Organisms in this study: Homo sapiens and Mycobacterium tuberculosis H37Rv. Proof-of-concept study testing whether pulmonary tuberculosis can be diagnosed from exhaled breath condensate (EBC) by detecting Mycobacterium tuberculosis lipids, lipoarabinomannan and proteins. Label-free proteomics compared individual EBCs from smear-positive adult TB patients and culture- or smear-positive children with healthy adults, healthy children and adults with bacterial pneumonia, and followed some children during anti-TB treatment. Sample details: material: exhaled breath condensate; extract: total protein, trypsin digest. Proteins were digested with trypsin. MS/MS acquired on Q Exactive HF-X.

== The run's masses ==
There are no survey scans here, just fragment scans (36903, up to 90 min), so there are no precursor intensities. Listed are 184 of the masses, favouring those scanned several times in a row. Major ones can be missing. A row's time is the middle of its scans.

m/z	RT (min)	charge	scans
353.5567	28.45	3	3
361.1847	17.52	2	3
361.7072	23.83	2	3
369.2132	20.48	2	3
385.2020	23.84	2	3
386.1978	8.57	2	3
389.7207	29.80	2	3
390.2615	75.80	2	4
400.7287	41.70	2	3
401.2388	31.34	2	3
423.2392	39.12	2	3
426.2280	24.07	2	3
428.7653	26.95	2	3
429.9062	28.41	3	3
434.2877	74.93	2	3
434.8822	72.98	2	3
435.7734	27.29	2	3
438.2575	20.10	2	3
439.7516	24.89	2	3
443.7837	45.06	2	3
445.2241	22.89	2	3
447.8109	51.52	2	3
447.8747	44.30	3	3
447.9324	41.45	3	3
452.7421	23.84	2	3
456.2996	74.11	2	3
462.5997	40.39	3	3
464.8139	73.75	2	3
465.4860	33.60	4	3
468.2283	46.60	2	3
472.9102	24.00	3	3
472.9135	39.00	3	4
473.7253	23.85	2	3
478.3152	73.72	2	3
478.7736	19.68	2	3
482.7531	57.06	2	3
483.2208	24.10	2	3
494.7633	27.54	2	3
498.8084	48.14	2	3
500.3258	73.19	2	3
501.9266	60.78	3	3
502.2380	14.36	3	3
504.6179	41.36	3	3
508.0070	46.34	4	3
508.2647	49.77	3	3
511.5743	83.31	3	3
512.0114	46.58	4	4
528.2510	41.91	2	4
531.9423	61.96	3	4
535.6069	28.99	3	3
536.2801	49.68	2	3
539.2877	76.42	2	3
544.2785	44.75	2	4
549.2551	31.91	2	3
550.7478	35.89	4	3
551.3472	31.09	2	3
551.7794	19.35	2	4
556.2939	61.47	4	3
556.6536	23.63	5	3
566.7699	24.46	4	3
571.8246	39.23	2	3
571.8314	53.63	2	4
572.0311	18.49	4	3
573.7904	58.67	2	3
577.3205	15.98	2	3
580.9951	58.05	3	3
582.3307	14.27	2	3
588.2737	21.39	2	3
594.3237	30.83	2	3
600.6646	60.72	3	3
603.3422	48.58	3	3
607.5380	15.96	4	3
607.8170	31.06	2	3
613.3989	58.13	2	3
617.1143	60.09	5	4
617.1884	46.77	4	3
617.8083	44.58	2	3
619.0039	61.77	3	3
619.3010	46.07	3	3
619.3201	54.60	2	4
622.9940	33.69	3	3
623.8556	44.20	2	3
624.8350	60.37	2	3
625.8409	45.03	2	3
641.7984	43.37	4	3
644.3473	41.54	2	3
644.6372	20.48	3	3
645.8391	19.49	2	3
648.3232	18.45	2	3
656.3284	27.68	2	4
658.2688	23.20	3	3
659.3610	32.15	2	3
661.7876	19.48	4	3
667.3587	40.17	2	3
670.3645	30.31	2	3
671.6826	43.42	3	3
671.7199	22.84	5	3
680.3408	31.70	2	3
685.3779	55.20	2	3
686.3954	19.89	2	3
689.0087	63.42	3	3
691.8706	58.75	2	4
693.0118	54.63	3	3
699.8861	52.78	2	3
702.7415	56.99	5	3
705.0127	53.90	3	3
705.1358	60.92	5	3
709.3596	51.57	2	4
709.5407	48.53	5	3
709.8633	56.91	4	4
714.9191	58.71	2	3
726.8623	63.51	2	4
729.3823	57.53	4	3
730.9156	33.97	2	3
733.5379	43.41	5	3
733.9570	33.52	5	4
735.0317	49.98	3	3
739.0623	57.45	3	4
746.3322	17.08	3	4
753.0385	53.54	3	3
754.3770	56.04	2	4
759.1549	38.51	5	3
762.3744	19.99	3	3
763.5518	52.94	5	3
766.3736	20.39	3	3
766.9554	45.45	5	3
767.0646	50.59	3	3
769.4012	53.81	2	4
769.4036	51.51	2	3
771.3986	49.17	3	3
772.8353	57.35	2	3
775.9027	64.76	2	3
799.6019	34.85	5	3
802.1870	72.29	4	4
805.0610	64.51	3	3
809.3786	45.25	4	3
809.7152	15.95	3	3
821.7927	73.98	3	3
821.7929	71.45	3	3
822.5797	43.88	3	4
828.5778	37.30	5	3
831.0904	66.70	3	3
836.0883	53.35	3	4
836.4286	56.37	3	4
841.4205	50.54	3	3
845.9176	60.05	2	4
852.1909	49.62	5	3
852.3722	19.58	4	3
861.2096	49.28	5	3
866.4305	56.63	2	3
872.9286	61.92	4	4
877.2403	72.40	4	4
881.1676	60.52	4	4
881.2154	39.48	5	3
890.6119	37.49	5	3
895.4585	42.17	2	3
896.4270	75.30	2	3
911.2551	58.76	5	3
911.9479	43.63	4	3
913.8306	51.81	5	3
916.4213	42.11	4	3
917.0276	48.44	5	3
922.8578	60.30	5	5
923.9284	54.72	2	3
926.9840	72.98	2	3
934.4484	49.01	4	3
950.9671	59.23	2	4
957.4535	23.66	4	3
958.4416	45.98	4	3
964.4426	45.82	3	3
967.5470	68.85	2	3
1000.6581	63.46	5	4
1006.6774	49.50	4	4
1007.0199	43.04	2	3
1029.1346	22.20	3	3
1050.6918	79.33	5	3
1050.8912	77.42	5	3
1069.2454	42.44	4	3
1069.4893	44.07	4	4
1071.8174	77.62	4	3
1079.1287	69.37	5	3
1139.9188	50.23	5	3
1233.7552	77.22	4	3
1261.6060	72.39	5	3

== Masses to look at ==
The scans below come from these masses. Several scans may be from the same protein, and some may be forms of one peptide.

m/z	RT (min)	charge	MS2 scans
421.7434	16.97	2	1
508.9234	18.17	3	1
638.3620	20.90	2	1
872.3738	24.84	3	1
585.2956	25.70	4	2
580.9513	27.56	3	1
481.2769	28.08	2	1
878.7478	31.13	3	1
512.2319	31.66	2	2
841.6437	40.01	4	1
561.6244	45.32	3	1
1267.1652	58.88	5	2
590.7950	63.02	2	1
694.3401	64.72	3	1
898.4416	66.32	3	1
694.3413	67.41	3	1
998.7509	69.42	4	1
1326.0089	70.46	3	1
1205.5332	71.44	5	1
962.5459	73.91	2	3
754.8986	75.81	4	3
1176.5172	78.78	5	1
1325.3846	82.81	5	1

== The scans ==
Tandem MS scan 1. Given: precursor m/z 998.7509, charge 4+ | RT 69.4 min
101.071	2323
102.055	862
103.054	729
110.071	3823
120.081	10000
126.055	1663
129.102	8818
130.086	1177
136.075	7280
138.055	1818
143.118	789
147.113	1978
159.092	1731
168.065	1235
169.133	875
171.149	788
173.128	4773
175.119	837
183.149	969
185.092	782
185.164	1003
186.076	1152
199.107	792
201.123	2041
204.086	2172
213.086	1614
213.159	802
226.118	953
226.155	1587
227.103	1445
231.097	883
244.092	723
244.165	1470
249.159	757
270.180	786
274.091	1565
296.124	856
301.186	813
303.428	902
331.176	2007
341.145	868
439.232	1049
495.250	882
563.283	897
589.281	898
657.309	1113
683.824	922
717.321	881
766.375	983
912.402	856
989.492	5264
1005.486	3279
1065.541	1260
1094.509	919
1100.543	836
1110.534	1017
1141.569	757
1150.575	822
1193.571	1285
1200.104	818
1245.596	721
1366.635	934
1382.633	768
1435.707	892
Potential peptides:
- KYFPETWIW[Oxidation]DLVVVSSSGVHEVEVTVPDTITEWK (very low, 25%)
Explained peaks: 120.081 = immonium F, 129.102 = y1-H2O, 136.075 = immonium Y, 989.492 = y8, 110.071 = immonium H, 147.113 = y1, 159.092 = immonium W, 1065.541 = b8, 130.086 = y1-NH3, 657.309 = internal PDTITE, 439.232 = b3, 766.375 = b6, 563.283 = y4, 495.250 = y8 2+, 102.055 = immonium E, 1100.543 = y20 2+, 1382.633 = b10, 1141.569 = y21-NH3 2+

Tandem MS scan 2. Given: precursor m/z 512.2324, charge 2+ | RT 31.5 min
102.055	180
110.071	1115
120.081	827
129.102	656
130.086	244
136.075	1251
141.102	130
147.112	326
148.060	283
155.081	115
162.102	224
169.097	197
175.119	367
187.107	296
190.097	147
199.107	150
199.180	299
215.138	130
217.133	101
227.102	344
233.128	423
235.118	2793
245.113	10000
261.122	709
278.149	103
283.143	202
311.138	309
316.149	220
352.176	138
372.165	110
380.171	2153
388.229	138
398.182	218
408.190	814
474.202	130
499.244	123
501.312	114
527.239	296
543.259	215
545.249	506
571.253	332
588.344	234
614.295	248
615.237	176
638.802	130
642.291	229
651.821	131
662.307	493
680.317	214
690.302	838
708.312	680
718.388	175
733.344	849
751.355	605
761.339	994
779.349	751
Potential peptides:
- YFHAPYPE (medium, 70%)
Protein: Uncharacterized protein (CAB90_02496, A0A2I7W8X4, Mycobacterium tuberculosis), if the peptide is right
Explained peaks: 245.113 = y2, 136.075 = immonium Y, 110.071 = immonium H, 761.339 = b6-H2O, 120.081 = immonium F, 779.349 = b6, 261.122 = internal PY, 751.355 = a6, 233.128 = internal PY-CO, 227.102 = y2-H2O, 311.138 = b2, 148.060 = y1, 283.143 = a2, 169.097 = internal AP, 102.055 = immonium E, 141.102 = internal AP-CO

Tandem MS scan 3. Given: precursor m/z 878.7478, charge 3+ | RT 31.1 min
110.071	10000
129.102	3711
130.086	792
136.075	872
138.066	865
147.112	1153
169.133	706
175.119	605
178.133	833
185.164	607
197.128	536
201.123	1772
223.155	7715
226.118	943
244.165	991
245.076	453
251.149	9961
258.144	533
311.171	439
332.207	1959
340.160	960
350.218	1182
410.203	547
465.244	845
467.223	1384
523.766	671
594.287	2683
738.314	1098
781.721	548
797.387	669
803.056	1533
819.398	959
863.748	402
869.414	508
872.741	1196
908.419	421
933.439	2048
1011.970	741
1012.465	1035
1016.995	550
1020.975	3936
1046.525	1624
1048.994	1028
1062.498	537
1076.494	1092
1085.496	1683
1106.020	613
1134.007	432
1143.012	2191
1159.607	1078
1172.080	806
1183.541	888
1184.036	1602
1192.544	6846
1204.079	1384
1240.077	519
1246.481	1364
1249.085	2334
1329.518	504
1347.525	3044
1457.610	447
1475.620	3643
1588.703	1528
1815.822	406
Potential peptides:
- HLVFNKTAFWEQKC[Cysteinyl]SVSSEM[Oxidation]K (very low, 20%)
- HLVFNKTAFW[Oxidation]EQKC[Cysteinyl]SVSSEMK (very low, 10%)
Protein: DBF4-type zinc finger-containing protein 2 (ZDBF2, Q9HCK1), if the peptide is right
Explained peaks for the first candidate: 110.071 = immonium H, 251.149 = b2, 223.155 = a2, 1192.544 = y19 2+, 129.102 = y1-H2O, 1249.085 = y20 2+, 1143.012 = y18 2+, 332.207 = b3-H2O, 1184.036 = y19-NH3 2+, 872.741 = precursor-H2O 3+, 350.218 = b3, 147.112 = y1, 1012.465 = y16 2+, 1183.541 = y19-H2O 2+, 130.086 = y1-NH3, 1240.077 = y20-H2O 2+, 1134.007 = y18-H2O 2+

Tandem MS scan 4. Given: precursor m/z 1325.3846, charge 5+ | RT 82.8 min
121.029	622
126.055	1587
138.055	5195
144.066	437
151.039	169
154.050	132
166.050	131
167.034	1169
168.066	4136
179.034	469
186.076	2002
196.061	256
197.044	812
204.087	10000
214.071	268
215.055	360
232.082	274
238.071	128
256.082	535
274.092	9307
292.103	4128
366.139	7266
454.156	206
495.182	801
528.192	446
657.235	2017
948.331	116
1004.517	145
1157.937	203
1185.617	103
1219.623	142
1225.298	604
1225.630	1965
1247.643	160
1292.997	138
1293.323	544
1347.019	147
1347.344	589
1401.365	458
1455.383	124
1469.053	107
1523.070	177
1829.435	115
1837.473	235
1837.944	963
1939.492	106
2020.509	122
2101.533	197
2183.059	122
Potential peptides: not identified

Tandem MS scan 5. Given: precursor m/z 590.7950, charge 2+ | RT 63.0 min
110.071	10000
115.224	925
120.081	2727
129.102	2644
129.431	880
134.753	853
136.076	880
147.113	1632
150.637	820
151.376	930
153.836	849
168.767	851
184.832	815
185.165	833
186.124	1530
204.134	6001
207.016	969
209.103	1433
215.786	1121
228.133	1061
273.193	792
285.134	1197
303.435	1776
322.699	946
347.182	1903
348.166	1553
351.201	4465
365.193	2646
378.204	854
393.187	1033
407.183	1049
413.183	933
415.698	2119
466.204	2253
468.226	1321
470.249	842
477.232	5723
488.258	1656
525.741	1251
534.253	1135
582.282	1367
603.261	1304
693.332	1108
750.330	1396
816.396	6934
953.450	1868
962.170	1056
Potential peptides:
- LNHAQEHFGK (high, 99%)
Explained peaks: 110.071 = immonium H, 816.396 = y7, 204.134 = y2, 477.232 = y8 2+, 351.201 = y3, 120.081 = immonium F, 365.193 = b3, 129.102 = y1-H2O, 466.204 = internal HAQE, 415.698 = b7 2+, 347.182 = b3-H2O, 953.450 = y8, 488.258 = y4, 147.113 = y1, 348.166 = b3-NH3, 186.124 = y2-H2O, 209.103 = internal HA, 582.282 = precursor-NH3 2+, 468.226 = y8-H2O 2+, 525.741 = y9-NH3 2+, 285.134 = internal HF, 534.253 = y9 2+, 693.332 = b6, 228.133 = b2, 407.183 = b7-NH3 2+, 470.249 = y4-H2O

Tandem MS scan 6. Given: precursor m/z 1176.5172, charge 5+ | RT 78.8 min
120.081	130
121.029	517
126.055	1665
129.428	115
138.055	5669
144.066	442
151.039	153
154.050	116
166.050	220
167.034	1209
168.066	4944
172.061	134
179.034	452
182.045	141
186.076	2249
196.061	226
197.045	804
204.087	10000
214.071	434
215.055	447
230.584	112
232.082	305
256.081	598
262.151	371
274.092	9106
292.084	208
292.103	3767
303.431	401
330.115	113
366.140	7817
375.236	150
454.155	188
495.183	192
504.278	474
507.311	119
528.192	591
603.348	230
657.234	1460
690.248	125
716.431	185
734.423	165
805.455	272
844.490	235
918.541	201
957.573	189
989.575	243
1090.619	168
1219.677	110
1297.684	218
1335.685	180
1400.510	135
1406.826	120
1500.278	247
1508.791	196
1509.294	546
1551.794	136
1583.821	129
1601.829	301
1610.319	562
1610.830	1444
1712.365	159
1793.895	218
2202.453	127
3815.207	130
Potential peptides:
- VVHAVEVALATFNAESN[Glycan:HexNAc5Hex6NeuAc3]GSYLQLVEISR via the M+1 peak (fairly high, 90%)
Explained peaks: 204.087 = HexNAc oxonium, 274.092 = NeuAc-H2O oxonium, 366.140 = HexHexNAc oxonium, 138.055 = HexNAc fragment oxonium, 168.066 = HexNAc-2H2O oxonium, 292.103 = NeuAc oxonium, 186.076 = HexNAc-H2O oxonium, 657.234 = HexHexNAcNeuAc oxonium, 1610.830 = Y1 2+ isotope, 528.192 = Hex2HexNAc oxonium, 1610.319 = Y1 2+, 1509.294 = Y0 2+ isotope, 504.278 = y4, 144.066 = HexNAc fragment oxonium, 262.151 = y2, 805.455 = b8, 989.575 = b10, 844.490 = y7, 603.348 = y5, 918.541 = b9, 1508.791 = Y0 2+, 957.573 = y8, 716.431 = y6, 1090.619 = b11, 734.423 = b7, 375.236 = y3, 120.081 = immonium F, 1219.677 = b12-H2O

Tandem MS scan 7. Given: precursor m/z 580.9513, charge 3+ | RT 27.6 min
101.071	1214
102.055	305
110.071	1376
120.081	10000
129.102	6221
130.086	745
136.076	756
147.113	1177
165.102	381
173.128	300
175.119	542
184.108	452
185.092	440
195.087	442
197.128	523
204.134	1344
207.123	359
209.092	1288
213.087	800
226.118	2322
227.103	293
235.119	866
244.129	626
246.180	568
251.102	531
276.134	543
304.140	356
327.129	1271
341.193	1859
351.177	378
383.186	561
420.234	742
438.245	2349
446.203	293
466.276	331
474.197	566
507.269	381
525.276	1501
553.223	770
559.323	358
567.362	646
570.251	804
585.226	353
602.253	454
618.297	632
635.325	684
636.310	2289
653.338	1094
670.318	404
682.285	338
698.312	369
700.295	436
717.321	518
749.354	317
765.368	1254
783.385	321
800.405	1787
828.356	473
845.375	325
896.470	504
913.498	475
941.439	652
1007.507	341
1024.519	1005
Potential peptides:
- DKPDNFQ[Ammonia-loss]LFQSPHGK (medium, 65%)
Explained peaks: 120.081 = immonium F, 129.102 = y1-H2O, 438.245 = y4, 226.118 = b2-H2O, 636.310 = y6-NH3, 341.193 = y3, 800.405 = y7, 525.276 = y5, 110.071 = immonium H, 204.134 = y2, 327.129 = internal PDN, 101.071 = immonium Q, 147.113 = y1, 653.338 = y6, 1024.519 = y9, 235.119 = internal PH, 570.251 = b5, 213.087 = internal PD, 553.223 = b5-NH3, 130.086 = y1-NH3, 420.234 = y4-H2O, 635.325 = y6-H2O, 941.439 = b8, 244.129 = b2, 474.197 = internal PDNF, 276.134 = internal FQ, 717.321 = b6, 896.470 = y8-NH3, 913.498 = y8, 828.356 = b7, 195.087 = internal HG, 185.092 = internal SP, 700.295 = b6-NH3, 507.269 = y5-H2O, 698.312 = internal PDNFQ[Ammonia-loss]L, 207.123 = internal PH-CO, 585.226 = internal PDNFQ[Ammonia-loss], 783.385 = y7-NH3, 749.354 = y13 2+, 227.103 = b2-NH3

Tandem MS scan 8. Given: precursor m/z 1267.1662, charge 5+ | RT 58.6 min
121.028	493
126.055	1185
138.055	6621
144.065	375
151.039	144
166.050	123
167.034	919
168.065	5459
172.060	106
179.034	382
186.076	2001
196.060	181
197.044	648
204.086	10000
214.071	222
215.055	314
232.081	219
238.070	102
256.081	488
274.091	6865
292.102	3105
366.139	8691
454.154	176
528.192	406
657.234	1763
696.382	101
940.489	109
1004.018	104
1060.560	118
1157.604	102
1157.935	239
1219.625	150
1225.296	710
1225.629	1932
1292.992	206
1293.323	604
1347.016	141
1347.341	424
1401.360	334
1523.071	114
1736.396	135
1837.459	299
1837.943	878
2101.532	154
Potential peptides: unidentified

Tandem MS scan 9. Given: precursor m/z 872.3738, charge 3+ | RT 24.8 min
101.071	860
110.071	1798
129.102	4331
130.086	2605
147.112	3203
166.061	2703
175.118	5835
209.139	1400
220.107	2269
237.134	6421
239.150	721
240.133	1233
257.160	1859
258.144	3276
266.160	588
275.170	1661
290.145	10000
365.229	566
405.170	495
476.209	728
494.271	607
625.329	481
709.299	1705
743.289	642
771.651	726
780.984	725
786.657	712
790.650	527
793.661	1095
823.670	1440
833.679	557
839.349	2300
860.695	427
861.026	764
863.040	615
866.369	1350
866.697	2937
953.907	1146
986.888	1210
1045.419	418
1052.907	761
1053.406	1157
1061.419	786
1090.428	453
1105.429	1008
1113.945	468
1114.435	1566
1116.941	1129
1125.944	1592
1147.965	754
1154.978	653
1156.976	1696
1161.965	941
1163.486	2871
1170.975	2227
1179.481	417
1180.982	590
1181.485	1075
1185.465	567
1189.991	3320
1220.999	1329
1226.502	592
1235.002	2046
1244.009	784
Potential peptides: no confident match

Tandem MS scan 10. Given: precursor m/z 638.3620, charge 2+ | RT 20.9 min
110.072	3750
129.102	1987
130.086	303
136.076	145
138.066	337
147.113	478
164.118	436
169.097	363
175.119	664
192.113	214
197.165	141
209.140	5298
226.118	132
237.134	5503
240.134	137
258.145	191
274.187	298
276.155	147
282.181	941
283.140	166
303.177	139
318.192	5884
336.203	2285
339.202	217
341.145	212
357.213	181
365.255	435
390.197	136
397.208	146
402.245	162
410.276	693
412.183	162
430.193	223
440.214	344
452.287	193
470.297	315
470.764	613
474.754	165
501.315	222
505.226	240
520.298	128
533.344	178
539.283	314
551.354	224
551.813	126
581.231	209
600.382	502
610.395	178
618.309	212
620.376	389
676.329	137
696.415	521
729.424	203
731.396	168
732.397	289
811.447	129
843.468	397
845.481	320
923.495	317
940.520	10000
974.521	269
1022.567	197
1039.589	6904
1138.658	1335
Potential peptides:
- HVVPNEVVVQR (high, 99%)
Protein: Gelsolin (GSN, P06396)
Explained peaks: 940.520 = y8, 1039.589 = y9, 318.192 = b3-H2O, 237.134 = b2, 209.140 = a2, 110.072 = immonium H, 336.203 = b3, 1138.658 = y10, 175.119 = y1, 470.764 = y8 2+, 600.382 = y5, 843.468 = y7, 440.214 = internal VPNE, 923.495 = y8-NH3, 539.283 = internal PNEVV, 501.315 = y4, 341.145 = internal PNE, 729.424 = y6, 1022.567 = y9-NH3, 402.245 = y3, 303.177 = y2, 520.298 = y9 2+
Likely co-fragmented peptide: GDKELLIDNEK/2 at m/z 637.34, with 147.113 = y1, 276.155 = y2, 390.197 = y3, 430.193 = b4, 505.226 = y4, 618.309 = y5, 731.396 = y6

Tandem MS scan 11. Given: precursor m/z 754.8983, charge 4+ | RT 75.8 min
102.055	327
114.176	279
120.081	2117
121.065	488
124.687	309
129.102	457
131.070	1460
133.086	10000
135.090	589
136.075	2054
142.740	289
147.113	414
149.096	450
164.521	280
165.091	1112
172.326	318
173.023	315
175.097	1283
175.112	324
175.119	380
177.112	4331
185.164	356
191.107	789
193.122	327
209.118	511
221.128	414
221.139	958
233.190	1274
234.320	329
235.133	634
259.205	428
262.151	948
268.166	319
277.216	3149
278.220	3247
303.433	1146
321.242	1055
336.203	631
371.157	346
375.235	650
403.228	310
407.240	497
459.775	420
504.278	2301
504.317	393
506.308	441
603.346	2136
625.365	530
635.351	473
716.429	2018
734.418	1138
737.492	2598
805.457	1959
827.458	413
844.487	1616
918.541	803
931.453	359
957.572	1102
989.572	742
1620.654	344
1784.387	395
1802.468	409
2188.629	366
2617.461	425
Potential peptides:
- VVHAVEVALATFNAESNGSYLQLVEISR (high, 99%)
Explained peaks: 504.278 = y4, 603.346 = y5, 120.081 = immonium F, 136.075 = immonium Y, 716.429 = y6, 805.457 = b8, 844.487 = y7, 734.418 = b7, 957.572 = y8, 262.151 = y2, 918.541 = b9, 989.572 = b10, 375.235 = y3, 336.203 = b3, 407.240 = b4, 635.351 = b6, 506.308 = b5, 459.775 = b9 2+, 827.458 = y7-NH3, 175.119 = y1, 102.055 = immonium E, 403.228 = b8 2+

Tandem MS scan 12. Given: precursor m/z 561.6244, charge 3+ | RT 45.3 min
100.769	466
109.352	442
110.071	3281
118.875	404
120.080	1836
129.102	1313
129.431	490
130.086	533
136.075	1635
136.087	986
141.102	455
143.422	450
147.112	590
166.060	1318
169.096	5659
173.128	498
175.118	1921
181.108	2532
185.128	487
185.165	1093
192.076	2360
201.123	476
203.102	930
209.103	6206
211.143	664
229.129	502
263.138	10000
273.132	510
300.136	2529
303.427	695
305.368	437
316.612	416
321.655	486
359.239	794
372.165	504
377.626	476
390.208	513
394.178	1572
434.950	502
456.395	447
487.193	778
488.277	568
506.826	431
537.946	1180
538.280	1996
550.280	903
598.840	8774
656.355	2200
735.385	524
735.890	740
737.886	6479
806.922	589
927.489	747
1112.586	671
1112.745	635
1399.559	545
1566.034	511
Potential peptides: unassigned

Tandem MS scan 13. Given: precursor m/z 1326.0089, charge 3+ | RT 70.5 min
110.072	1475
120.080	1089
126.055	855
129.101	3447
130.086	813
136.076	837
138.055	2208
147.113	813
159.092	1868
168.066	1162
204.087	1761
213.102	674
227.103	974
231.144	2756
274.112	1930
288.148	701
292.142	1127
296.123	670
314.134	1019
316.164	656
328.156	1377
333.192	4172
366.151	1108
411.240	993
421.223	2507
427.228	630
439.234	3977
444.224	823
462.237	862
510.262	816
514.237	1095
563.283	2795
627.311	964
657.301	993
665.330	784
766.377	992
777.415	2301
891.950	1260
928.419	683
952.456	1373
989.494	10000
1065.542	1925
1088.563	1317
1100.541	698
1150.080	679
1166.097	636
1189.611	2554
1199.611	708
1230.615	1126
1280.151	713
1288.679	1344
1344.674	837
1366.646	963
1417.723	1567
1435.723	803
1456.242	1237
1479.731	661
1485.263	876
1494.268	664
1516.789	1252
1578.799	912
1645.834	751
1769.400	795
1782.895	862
Potential peptides:
- KYFPETWIWDLVVVSSSGVHEVEVTVPDTITEWK (high, 99%)
Explained peaks: 989.494 = y8, 333.192 = y2, 439.234 = b3, 129.101 = y1-H2O, 563.283 = y4, 1189.611 = y10, 421.223 = b3-H2O, 777.415 = y6, 1065.542 = b8, 159.092 = immonium W, 1417.723 = y12, 110.072 = immonium H, 952.456 = b7, 1288.679 = y11, 1088.563 = y9, 891.950 = y15 2+, 1516.789 = y13, 1456.242 = y26 2+, 1230.615 = b21 2+, 120.080 = immonium F, 314.134 = internal PDT, 411.240 = a3, 766.377 = b6, 227.103 = internal PE, 627.311 = internal PETWI, 1366.646 = b10, 1578.799 = b12, 1485.263 = b26-H2O 2+, 462.237 = y3, 1782.895 = y15, 136.076 = immonium Y, 1344.674 = b23 2+, 444.224 = y3-H2O, 130.086 = y1-NH3, 147.113 = y1, 1435.723 = b25-H2O 2+, 1769.400 = y31 2+, 665.330 = b5, 1645.834 = y14, 1280.151 = b22 2+, 1199.611 = y22 2+, 1100.541 = y20 2+, 1150.080 = y21 2+, 296.123 = internal PDT-H2O, 1494.268 = b26 2+, 1479.731 = b11, 316.164 = y2-NH3, 1166.097 = b20 2+

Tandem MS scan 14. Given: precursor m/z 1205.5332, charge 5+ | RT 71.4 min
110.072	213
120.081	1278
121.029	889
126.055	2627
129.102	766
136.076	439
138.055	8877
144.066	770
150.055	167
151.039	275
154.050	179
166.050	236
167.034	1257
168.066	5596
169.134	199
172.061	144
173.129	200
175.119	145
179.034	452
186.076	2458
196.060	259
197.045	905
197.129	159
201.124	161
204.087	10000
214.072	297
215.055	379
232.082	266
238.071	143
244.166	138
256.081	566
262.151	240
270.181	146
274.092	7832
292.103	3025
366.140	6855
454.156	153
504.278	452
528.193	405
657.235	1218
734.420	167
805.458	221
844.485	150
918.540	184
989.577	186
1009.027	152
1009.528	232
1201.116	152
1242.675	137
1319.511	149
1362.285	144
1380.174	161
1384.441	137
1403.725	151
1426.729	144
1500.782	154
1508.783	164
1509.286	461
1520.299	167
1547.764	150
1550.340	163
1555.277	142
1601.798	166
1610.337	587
Potential peptides:
- VVHAVEVALATFNAESNGSYLQLVEISR plus an N-glycan near 3007 Da; its composition is open (fairly high, 90%)
Explained peaks: 204.087 = HexNAc oxonium, 138.055 = HexNAc fragment oxonium, 274.092 = NeuAc-H2O oxonium, 366.140 = HexHexNAc oxonium, 168.066 = HexNAc-2H2O oxonium, 292.103 = NeuAc oxonium, 186.076 = HexNAc-H2O oxonium, 120.081 = immonium F, 657.235 = HexHexNAcNeuAc oxonium, 144.066 = HexNAc fragment oxonium, 1610.337 = Y1 2+, 1509.286 = Y0 2+ isotope, 504.278 = y4, 136.076 = immonium Y, 528.193 = Hex2HexNAc oxonium, 262.151 = y2, 805.458 = b8, 110.072 = immonium H, 173.129 = internal IS-CO, 989.577 = b10, 918.540 = b9, 734.420 = b7, 1508.783 = Y0 2+, 201.124 = internal IS, 844.485 = y7, 175.119 = y1

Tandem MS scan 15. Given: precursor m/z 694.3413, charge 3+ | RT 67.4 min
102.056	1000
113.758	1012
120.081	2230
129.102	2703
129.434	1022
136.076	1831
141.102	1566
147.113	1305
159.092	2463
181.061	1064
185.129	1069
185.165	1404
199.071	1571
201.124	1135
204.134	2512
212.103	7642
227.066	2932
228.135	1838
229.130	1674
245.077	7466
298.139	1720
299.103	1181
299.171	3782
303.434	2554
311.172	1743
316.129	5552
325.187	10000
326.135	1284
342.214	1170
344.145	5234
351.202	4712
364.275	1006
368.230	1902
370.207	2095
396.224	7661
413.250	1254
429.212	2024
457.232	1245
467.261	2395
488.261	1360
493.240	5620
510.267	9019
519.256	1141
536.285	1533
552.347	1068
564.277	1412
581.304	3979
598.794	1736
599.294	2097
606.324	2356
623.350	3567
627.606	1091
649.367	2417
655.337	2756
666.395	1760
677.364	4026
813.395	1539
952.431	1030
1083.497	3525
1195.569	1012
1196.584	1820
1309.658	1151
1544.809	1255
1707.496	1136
Relative to scan 5, this peptide measures about 900.43 Da heavier. Recurring here: scan 5's y1, y2, y3 and y4.
Potential peptides:
- EDVIWELLNH[Oxidation]AQEHFGK (medium, 70%)
Explained peaks: 245.077 = b2, 344.145 = b3, 351.202 = y3, 1083.497 = y9, 227.066 = b2-H2O, 655.337 = y11 2+, 129.102 = y1-H2O, 204.134 = y2, 159.092 = immonium W, 120.081 = immonium F, 599.294 = y5-H2O, 429.212 = internal IWE, 1196.584 = y10, 598.794 = y10 2+, 488.261 = y4, 147.113 = y1, 326.135 = b3-H2O, 457.232 = b4, 1309.658 = y11, 952.431 = y8-NH3, 102.056 = a1

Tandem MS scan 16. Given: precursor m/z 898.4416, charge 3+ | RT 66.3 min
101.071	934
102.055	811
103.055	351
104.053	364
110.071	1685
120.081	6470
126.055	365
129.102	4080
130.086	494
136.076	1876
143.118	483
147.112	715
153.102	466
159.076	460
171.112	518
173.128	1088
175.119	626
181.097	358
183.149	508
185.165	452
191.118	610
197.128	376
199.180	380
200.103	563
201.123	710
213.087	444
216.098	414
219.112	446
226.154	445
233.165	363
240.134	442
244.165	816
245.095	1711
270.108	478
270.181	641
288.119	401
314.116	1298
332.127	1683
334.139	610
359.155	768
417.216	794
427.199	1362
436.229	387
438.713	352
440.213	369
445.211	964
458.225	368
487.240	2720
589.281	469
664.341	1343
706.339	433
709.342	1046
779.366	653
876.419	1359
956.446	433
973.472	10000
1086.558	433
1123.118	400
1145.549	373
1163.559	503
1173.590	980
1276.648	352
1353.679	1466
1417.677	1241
Potential peptides:
- GTEAVGSTFLEAIPM[Oxidation]SLPPDVEFNR (fairly high, 95%)
- GTEAVGSTFLEAIP[Oxidation]MSLPPDVEFNR (very low, 5%)
Explained peaks for the first candidate: 973.472 = y8, 120.081 = immonium F, 487.240 = y8 2+, 245.095 = internal PM[Oxidation], 332.127 = internal PM[Oxidation]S, 1353.679 = y12-CH4SO, 876.419 = y7, 664.341 = y5, 314.116 = internal PM[Oxidation]S-H2O, 1417.677 = y12, 173.128 = internal SL-CO, 709.342 = y12 2+, 1173.590 = y10, 445.211 = internal IPM[Oxidation]S, 102.055 = immonium E, 359.155 = b4, 201.123 = internal SL, 779.366 = y6, 175.119 = y1, 171.112 = internal AV, 1163.559 = b12, 143.118 = internal AV-CO, 270.108 = b3-H2O, 159.076 = b2, 213.087 = internal PD, 956.446 = y8-NH3, 1086.558 = y9, 288.119 = b3, 436.229 = y3, 1145.549 = b12-H2O, 440.213 = b5-H2O, 458.225 = b5, 104.053 = immonium M, 438.713 = y7 2+, 1276.648 = b13

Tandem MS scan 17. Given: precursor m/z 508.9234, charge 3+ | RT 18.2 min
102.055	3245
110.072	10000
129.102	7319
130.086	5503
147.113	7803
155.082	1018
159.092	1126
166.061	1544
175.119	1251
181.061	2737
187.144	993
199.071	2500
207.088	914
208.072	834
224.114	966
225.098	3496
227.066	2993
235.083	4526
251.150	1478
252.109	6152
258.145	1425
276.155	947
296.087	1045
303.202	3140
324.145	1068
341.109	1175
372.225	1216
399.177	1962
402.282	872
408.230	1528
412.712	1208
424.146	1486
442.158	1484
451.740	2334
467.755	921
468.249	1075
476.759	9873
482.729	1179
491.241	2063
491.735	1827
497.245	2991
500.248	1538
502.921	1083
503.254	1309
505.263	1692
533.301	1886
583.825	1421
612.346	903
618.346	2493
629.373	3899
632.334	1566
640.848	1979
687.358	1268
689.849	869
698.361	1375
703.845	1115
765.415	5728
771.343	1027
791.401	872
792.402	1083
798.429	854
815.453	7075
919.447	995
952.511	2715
Potential peptides:
- EDNTIHWTRPQK (high, 99%)
Explained peaks: 110.072 = immonium H, 476.759 = y7 2+, 147.113 = y1, 129.102 = y1-H2O, 815.453 = y6, 130.086 = y1-NH3, 629.373 = y5, 102.055 = a1, 227.066 = b2-H2O, 952.511 = y7, 640.848 = y10 2+, 533.301 = y8 2+, 632.334 = y10-NH3 2+, 408.230 = y6 2+, 442.158 = b4-H2O, 251.150 = internal IH, 258.145 = y2-NH3, 583.825 = y9 2+, 698.361 = y11 2+, 503.254 = precursor-H2O 3+ isotope, 372.225 = y3, 341.109 = b3-H2O, 159.092 = immonium W, 502.921 = precursor-H2O 3+, 468.249 = y7-NH3 2+, 324.145 = internal HW, 467.755 = y7-H2O 2+, 612.346 = y5-NH3, 689.849 = y11-NH3 2+, 798.429 = y6-NH3

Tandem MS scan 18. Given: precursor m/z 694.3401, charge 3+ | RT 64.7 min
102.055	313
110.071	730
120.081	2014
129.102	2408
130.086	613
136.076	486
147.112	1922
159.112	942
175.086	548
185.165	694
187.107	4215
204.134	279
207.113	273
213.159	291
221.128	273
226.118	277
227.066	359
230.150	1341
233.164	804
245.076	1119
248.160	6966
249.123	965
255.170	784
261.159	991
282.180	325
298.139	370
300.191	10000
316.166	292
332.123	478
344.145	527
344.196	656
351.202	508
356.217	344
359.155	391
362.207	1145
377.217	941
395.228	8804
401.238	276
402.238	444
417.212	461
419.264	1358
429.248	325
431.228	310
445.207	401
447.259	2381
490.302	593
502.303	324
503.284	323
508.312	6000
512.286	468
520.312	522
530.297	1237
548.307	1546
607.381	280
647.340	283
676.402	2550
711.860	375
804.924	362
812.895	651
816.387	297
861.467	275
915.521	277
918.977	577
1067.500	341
Against scan 5, this peptide measures about 900.42 Da heavier. Shared peaks include scan 5's y1, y2 and y3.
Potential peptides:
- EDVIW[Oxidation]ELLNHAQEHFGK (fairly high, 90%)
Explained peaks: 187.107 = y2-NH3, 129.102 = y1-H2O, 120.081 = immonium F, 147.112 = y1, 245.076 = b2, 110.071 = immonium H, 812.895 = y13 2+, 130.086 = y1-NH3, 918.977 = y15 2+, 344.145 = b3, 351.202 = y3, 711.860 = y12 2+, 227.066 = b2-H2O, 1067.500 = y9, 102.055 = a1, 647.340 = y11 2+, 204.134 = y2

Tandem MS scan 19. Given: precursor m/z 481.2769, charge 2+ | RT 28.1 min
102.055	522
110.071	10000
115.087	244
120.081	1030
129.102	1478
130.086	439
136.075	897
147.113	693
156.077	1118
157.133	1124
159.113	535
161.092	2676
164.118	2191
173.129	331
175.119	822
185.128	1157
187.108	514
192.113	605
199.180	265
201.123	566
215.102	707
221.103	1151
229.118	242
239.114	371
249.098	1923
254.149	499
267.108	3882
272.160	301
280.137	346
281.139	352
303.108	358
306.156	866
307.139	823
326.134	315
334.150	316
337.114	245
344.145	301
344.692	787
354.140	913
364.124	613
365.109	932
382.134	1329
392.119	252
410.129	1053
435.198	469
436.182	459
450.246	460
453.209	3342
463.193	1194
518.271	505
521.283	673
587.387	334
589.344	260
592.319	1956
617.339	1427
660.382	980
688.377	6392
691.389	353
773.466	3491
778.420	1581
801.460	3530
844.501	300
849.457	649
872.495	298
Potential peptides:
- RPYTVAIAA (high, 98%)
Explained peaks: 688.377 = b6, 801.460 = b7, 773.466 = a7, 161.092 = y2, 617.339 = b5, 660.382 = a6, 136.075 = immonium Y, 344.692 = b6 2+, 518.271 = b4, 254.149 = internal TVA-H2O, 272.160 = internal TVA, 844.501 = a8, 872.495 = b8, 589.344 = a5

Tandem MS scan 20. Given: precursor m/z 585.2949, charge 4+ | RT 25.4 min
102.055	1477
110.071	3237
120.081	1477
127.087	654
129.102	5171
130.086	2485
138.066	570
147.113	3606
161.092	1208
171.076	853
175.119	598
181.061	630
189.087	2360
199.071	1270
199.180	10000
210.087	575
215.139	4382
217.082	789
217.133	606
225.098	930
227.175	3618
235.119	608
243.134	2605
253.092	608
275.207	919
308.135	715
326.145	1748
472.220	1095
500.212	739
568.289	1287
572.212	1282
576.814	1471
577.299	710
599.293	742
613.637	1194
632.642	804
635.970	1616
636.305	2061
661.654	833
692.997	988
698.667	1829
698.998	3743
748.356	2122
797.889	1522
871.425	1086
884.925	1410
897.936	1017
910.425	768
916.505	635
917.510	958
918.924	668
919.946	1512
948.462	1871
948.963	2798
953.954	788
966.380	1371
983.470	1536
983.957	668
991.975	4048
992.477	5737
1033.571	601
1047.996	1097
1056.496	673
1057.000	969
Potential peptides:
- ILESGPFVSCVKKTSHM[Oxidation]DCIK (fairly high, 85%)
- ILESGPFVSCVKKTSH[Oxidation]MDCIK (very low, 5%)
Explained peaks for the first candidate: 199.180 = a2, 992.477 = y18 2+ isotope, 129.102 = y1-H2O, 991.975 = y18 2+, 227.175 = b2, 147.113 = y1, 110.071 = immonium H, 948.963 = y17 2+ isotope, 130.086 = y1-NH3, 748.356 = y13 2+, 948.462 = y17 2+, 326.145 = internal TSH, 983.470 = y18-NH3 2+, 797.889 = y14 2+, 919.946 = y16 2+, 102.055 = immonium E, 120.081 = immonium F, 613.637 = y16 3+, 871.425 = y15 2+, 1057.000 = y19 2+ isotope, 661.654 = y18 3+, 632.642 = y17 3+, 308.135 = internal TSH-H2O, 1056.496 = y19 2+

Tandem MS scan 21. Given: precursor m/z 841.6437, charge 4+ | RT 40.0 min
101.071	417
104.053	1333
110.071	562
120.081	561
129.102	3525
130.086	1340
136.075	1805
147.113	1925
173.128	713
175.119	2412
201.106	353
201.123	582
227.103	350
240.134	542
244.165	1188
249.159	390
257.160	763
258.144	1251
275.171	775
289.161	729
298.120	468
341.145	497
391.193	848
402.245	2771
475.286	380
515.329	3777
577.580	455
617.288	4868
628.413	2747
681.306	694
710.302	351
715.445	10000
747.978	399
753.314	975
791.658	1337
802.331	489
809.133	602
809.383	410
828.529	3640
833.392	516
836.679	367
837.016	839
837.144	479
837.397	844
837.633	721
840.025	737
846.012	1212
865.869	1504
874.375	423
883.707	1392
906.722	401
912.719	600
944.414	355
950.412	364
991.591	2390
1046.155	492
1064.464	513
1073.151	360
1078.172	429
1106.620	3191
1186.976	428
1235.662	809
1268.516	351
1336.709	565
Potential peptides:
- VGTRC[Cysteinyl]C[Carbamidomethyl]TKPESERM[Oxidation]PC[Carbamidomethyl]TEDYLSLILNR (very low, 30%)
Explained peaks: 715.445 = y6, 515.329 = y4, 828.529 = y7, 129.102 = a2, 1106.620 = y9, 402.245 = y3, 628.413 = y5, 175.119 = y1, 991.591 = y8, 136.075 = immonium Y, 883.707 = b21 3+, 791.658 = b19 3+, 104.053 = immonium M, 258.144 = b3, 846.012 = b20 3+, 753.314 = b18 3+, 837.397 = precursor-H2O 4+ isotope, 1235.662 = y10, 289.161 = y2, 173.128 = internal LS-CO, 912.719 = b22 3+, 201.123 = internal LS, 1336.709 = y11, 240.134 = b3-H2O, 837.144 = precursor-H2O 4+, 1186.976 = b19 2+, 950.412 = b23 3+, 710.302 = b17 3+, 1268.516 = b20 2+, 227.103 = internal PE

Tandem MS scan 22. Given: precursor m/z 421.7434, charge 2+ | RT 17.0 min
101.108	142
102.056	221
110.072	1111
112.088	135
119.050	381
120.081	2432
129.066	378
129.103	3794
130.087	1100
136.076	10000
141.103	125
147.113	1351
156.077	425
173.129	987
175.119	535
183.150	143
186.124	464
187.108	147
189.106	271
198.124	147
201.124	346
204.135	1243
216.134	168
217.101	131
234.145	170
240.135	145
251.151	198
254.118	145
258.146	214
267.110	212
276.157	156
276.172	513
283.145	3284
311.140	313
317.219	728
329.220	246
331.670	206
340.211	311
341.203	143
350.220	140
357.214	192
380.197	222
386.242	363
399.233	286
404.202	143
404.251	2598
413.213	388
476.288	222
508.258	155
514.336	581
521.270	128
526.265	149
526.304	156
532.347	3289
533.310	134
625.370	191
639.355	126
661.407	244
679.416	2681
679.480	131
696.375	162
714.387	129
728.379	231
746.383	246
Potential peptides:
- YFKSGLK (low, 50%)
- YFKSLGK (low, 50%)
Protein: Gelsolin (GSN, P06396), if the peptide is right
Explained peaks for the first candidate: 136.076 = immonium Y, 129.103 = y1-H2O, 532.347 = y5, 283.145 = a2, 679.416 = y6, 404.251 = y4, 120.081 = immonium F, 147.113 = y1, 130.087 = y1-NH3, 317.219 = y3, 514.336 = y5-H2O, 276.172 = internal FK, 386.242 = y4-H2O, 311.140 = b2, 340.211 = y6 2+, 661.407 = y6-H2O, 258.146 = internal SGL, 216.134 = internal KS, 696.375 = b6, 508.258 = b4-H2O, 526.265 = b4, 198.124 = internal KS-H2O, 240.135 = internal SGL-H2O, 101.108 = immonium K

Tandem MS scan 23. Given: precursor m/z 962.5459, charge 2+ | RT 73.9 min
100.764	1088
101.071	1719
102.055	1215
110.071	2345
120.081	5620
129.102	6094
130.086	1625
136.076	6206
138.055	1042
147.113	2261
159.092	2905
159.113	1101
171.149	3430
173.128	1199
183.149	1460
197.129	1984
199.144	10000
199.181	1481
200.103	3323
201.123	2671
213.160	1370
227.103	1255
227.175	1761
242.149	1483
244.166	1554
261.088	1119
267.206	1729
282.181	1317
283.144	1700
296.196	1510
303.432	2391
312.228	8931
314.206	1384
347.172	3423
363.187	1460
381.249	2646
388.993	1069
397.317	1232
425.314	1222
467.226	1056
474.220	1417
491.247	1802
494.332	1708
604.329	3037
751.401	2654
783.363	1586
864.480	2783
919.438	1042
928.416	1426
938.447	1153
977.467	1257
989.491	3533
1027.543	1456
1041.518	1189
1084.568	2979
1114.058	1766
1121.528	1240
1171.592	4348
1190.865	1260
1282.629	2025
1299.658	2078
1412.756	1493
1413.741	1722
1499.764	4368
Potential peptides:
- VVLISLQSGYLFIQTDK (high, 99%)
Explained peaks: 199.144 = b2, 312.228 = b3, 136.076 = immonium Y, 129.102 = y1-H2O, 120.081 = immonium F, 1499.764 = y13, 1171.592 = y10, 171.149 = a2, 604.329 = y5, 1084.568 = y9, 864.480 = y7, 201.123 = internal IS, 751.401 = y6, 147.113 = y1, 1299.658 = y11, 1282.629 = y11-NH3, 491.247 = y4, 227.175 = internal LI, 101.071 = immonium Q, 494.332 = b5-H2O, 130.086 = y1-NH3, 296.196 = internal LIS-H2O, 1412.756 = y12, 242.149 = internal LQ, 199.181 = internal LI-CO, 363.187 = y3, 1027.543 = y8, 474.220 = y4-NH3, 314.206 = internal LIS, 213.160 = internal VL, 397.317 = a4, 425.314 = b4, 173.128 = internal IS-CO

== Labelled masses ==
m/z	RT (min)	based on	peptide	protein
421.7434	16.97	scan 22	YFKSGLK (only a guess)	GSN, if the peptide is right
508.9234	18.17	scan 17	EDNTIHWTRPQK	-
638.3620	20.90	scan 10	HVVPNEVVVQR	GSN
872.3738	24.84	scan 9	unknown	-
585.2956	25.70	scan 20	ILESGPFVSCVKKTSHM[Oxidation]DCIK (site uncertain)	-
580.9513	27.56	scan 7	DKPDNFQ[Ammonia-loss]LFQSPHGK (uncertain)	-
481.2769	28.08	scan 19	RPYTVAIAA	-
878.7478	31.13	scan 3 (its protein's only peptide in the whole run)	HLVFNKTAFWEQKC[Cysteinyl]SVSSEM[Oxidation]K (only a guess)	ZDBF2, if the peptide is right (rests on one peptide)
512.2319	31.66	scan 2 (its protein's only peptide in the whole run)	YFHAPYPE (uncertain)	Uncharacterized protein (A0A2I7W8X4), if the peptide is right (rests on one peptide)
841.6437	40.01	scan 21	VGTRC[Cysteinyl]C[Carbamidomethyl]TKPESERM[Oxidation]PC[Carbamidomethyl]TEDYLSLILNR (only a guess)	-
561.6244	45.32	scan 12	unknown	-
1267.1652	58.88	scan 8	unknown	-
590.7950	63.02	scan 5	LNHAQEHFGK	-
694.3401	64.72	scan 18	EDVIW[Oxidation]ELLNHAQEHFGK	-
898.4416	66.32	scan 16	GTEAVGSTFLEAIPM[Oxidation]SLPPDVEFNR (site uncertain)	-
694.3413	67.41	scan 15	EDVIWELLNH[Oxidation]AQEHFGK (uncertain)	-
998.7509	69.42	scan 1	KYFPETWIW[Oxidation]DLVVVSSSGVHEVEVTVPDTITEWK (only a guess)	-
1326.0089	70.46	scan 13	KYFPETWIWDLVVVSSSGVHEVEVTVPDTITEWK	-
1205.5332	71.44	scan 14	VVHAVEVALATFNAESNGSYLQLVEISR plus an N-glycan near 3007 Da; its composition is open	-
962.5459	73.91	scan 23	VVLISLQSGYLFIQTDK	-
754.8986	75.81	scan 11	VVHAVEVALATFNAESNGSYLQLVEISR	-
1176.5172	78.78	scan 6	VVHAVEVALATFNAESN[Glycan:HexNAc5Hex6NeuAc3]GSYLQLVEISR via the M+1 peak	-
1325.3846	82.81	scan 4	unknown	-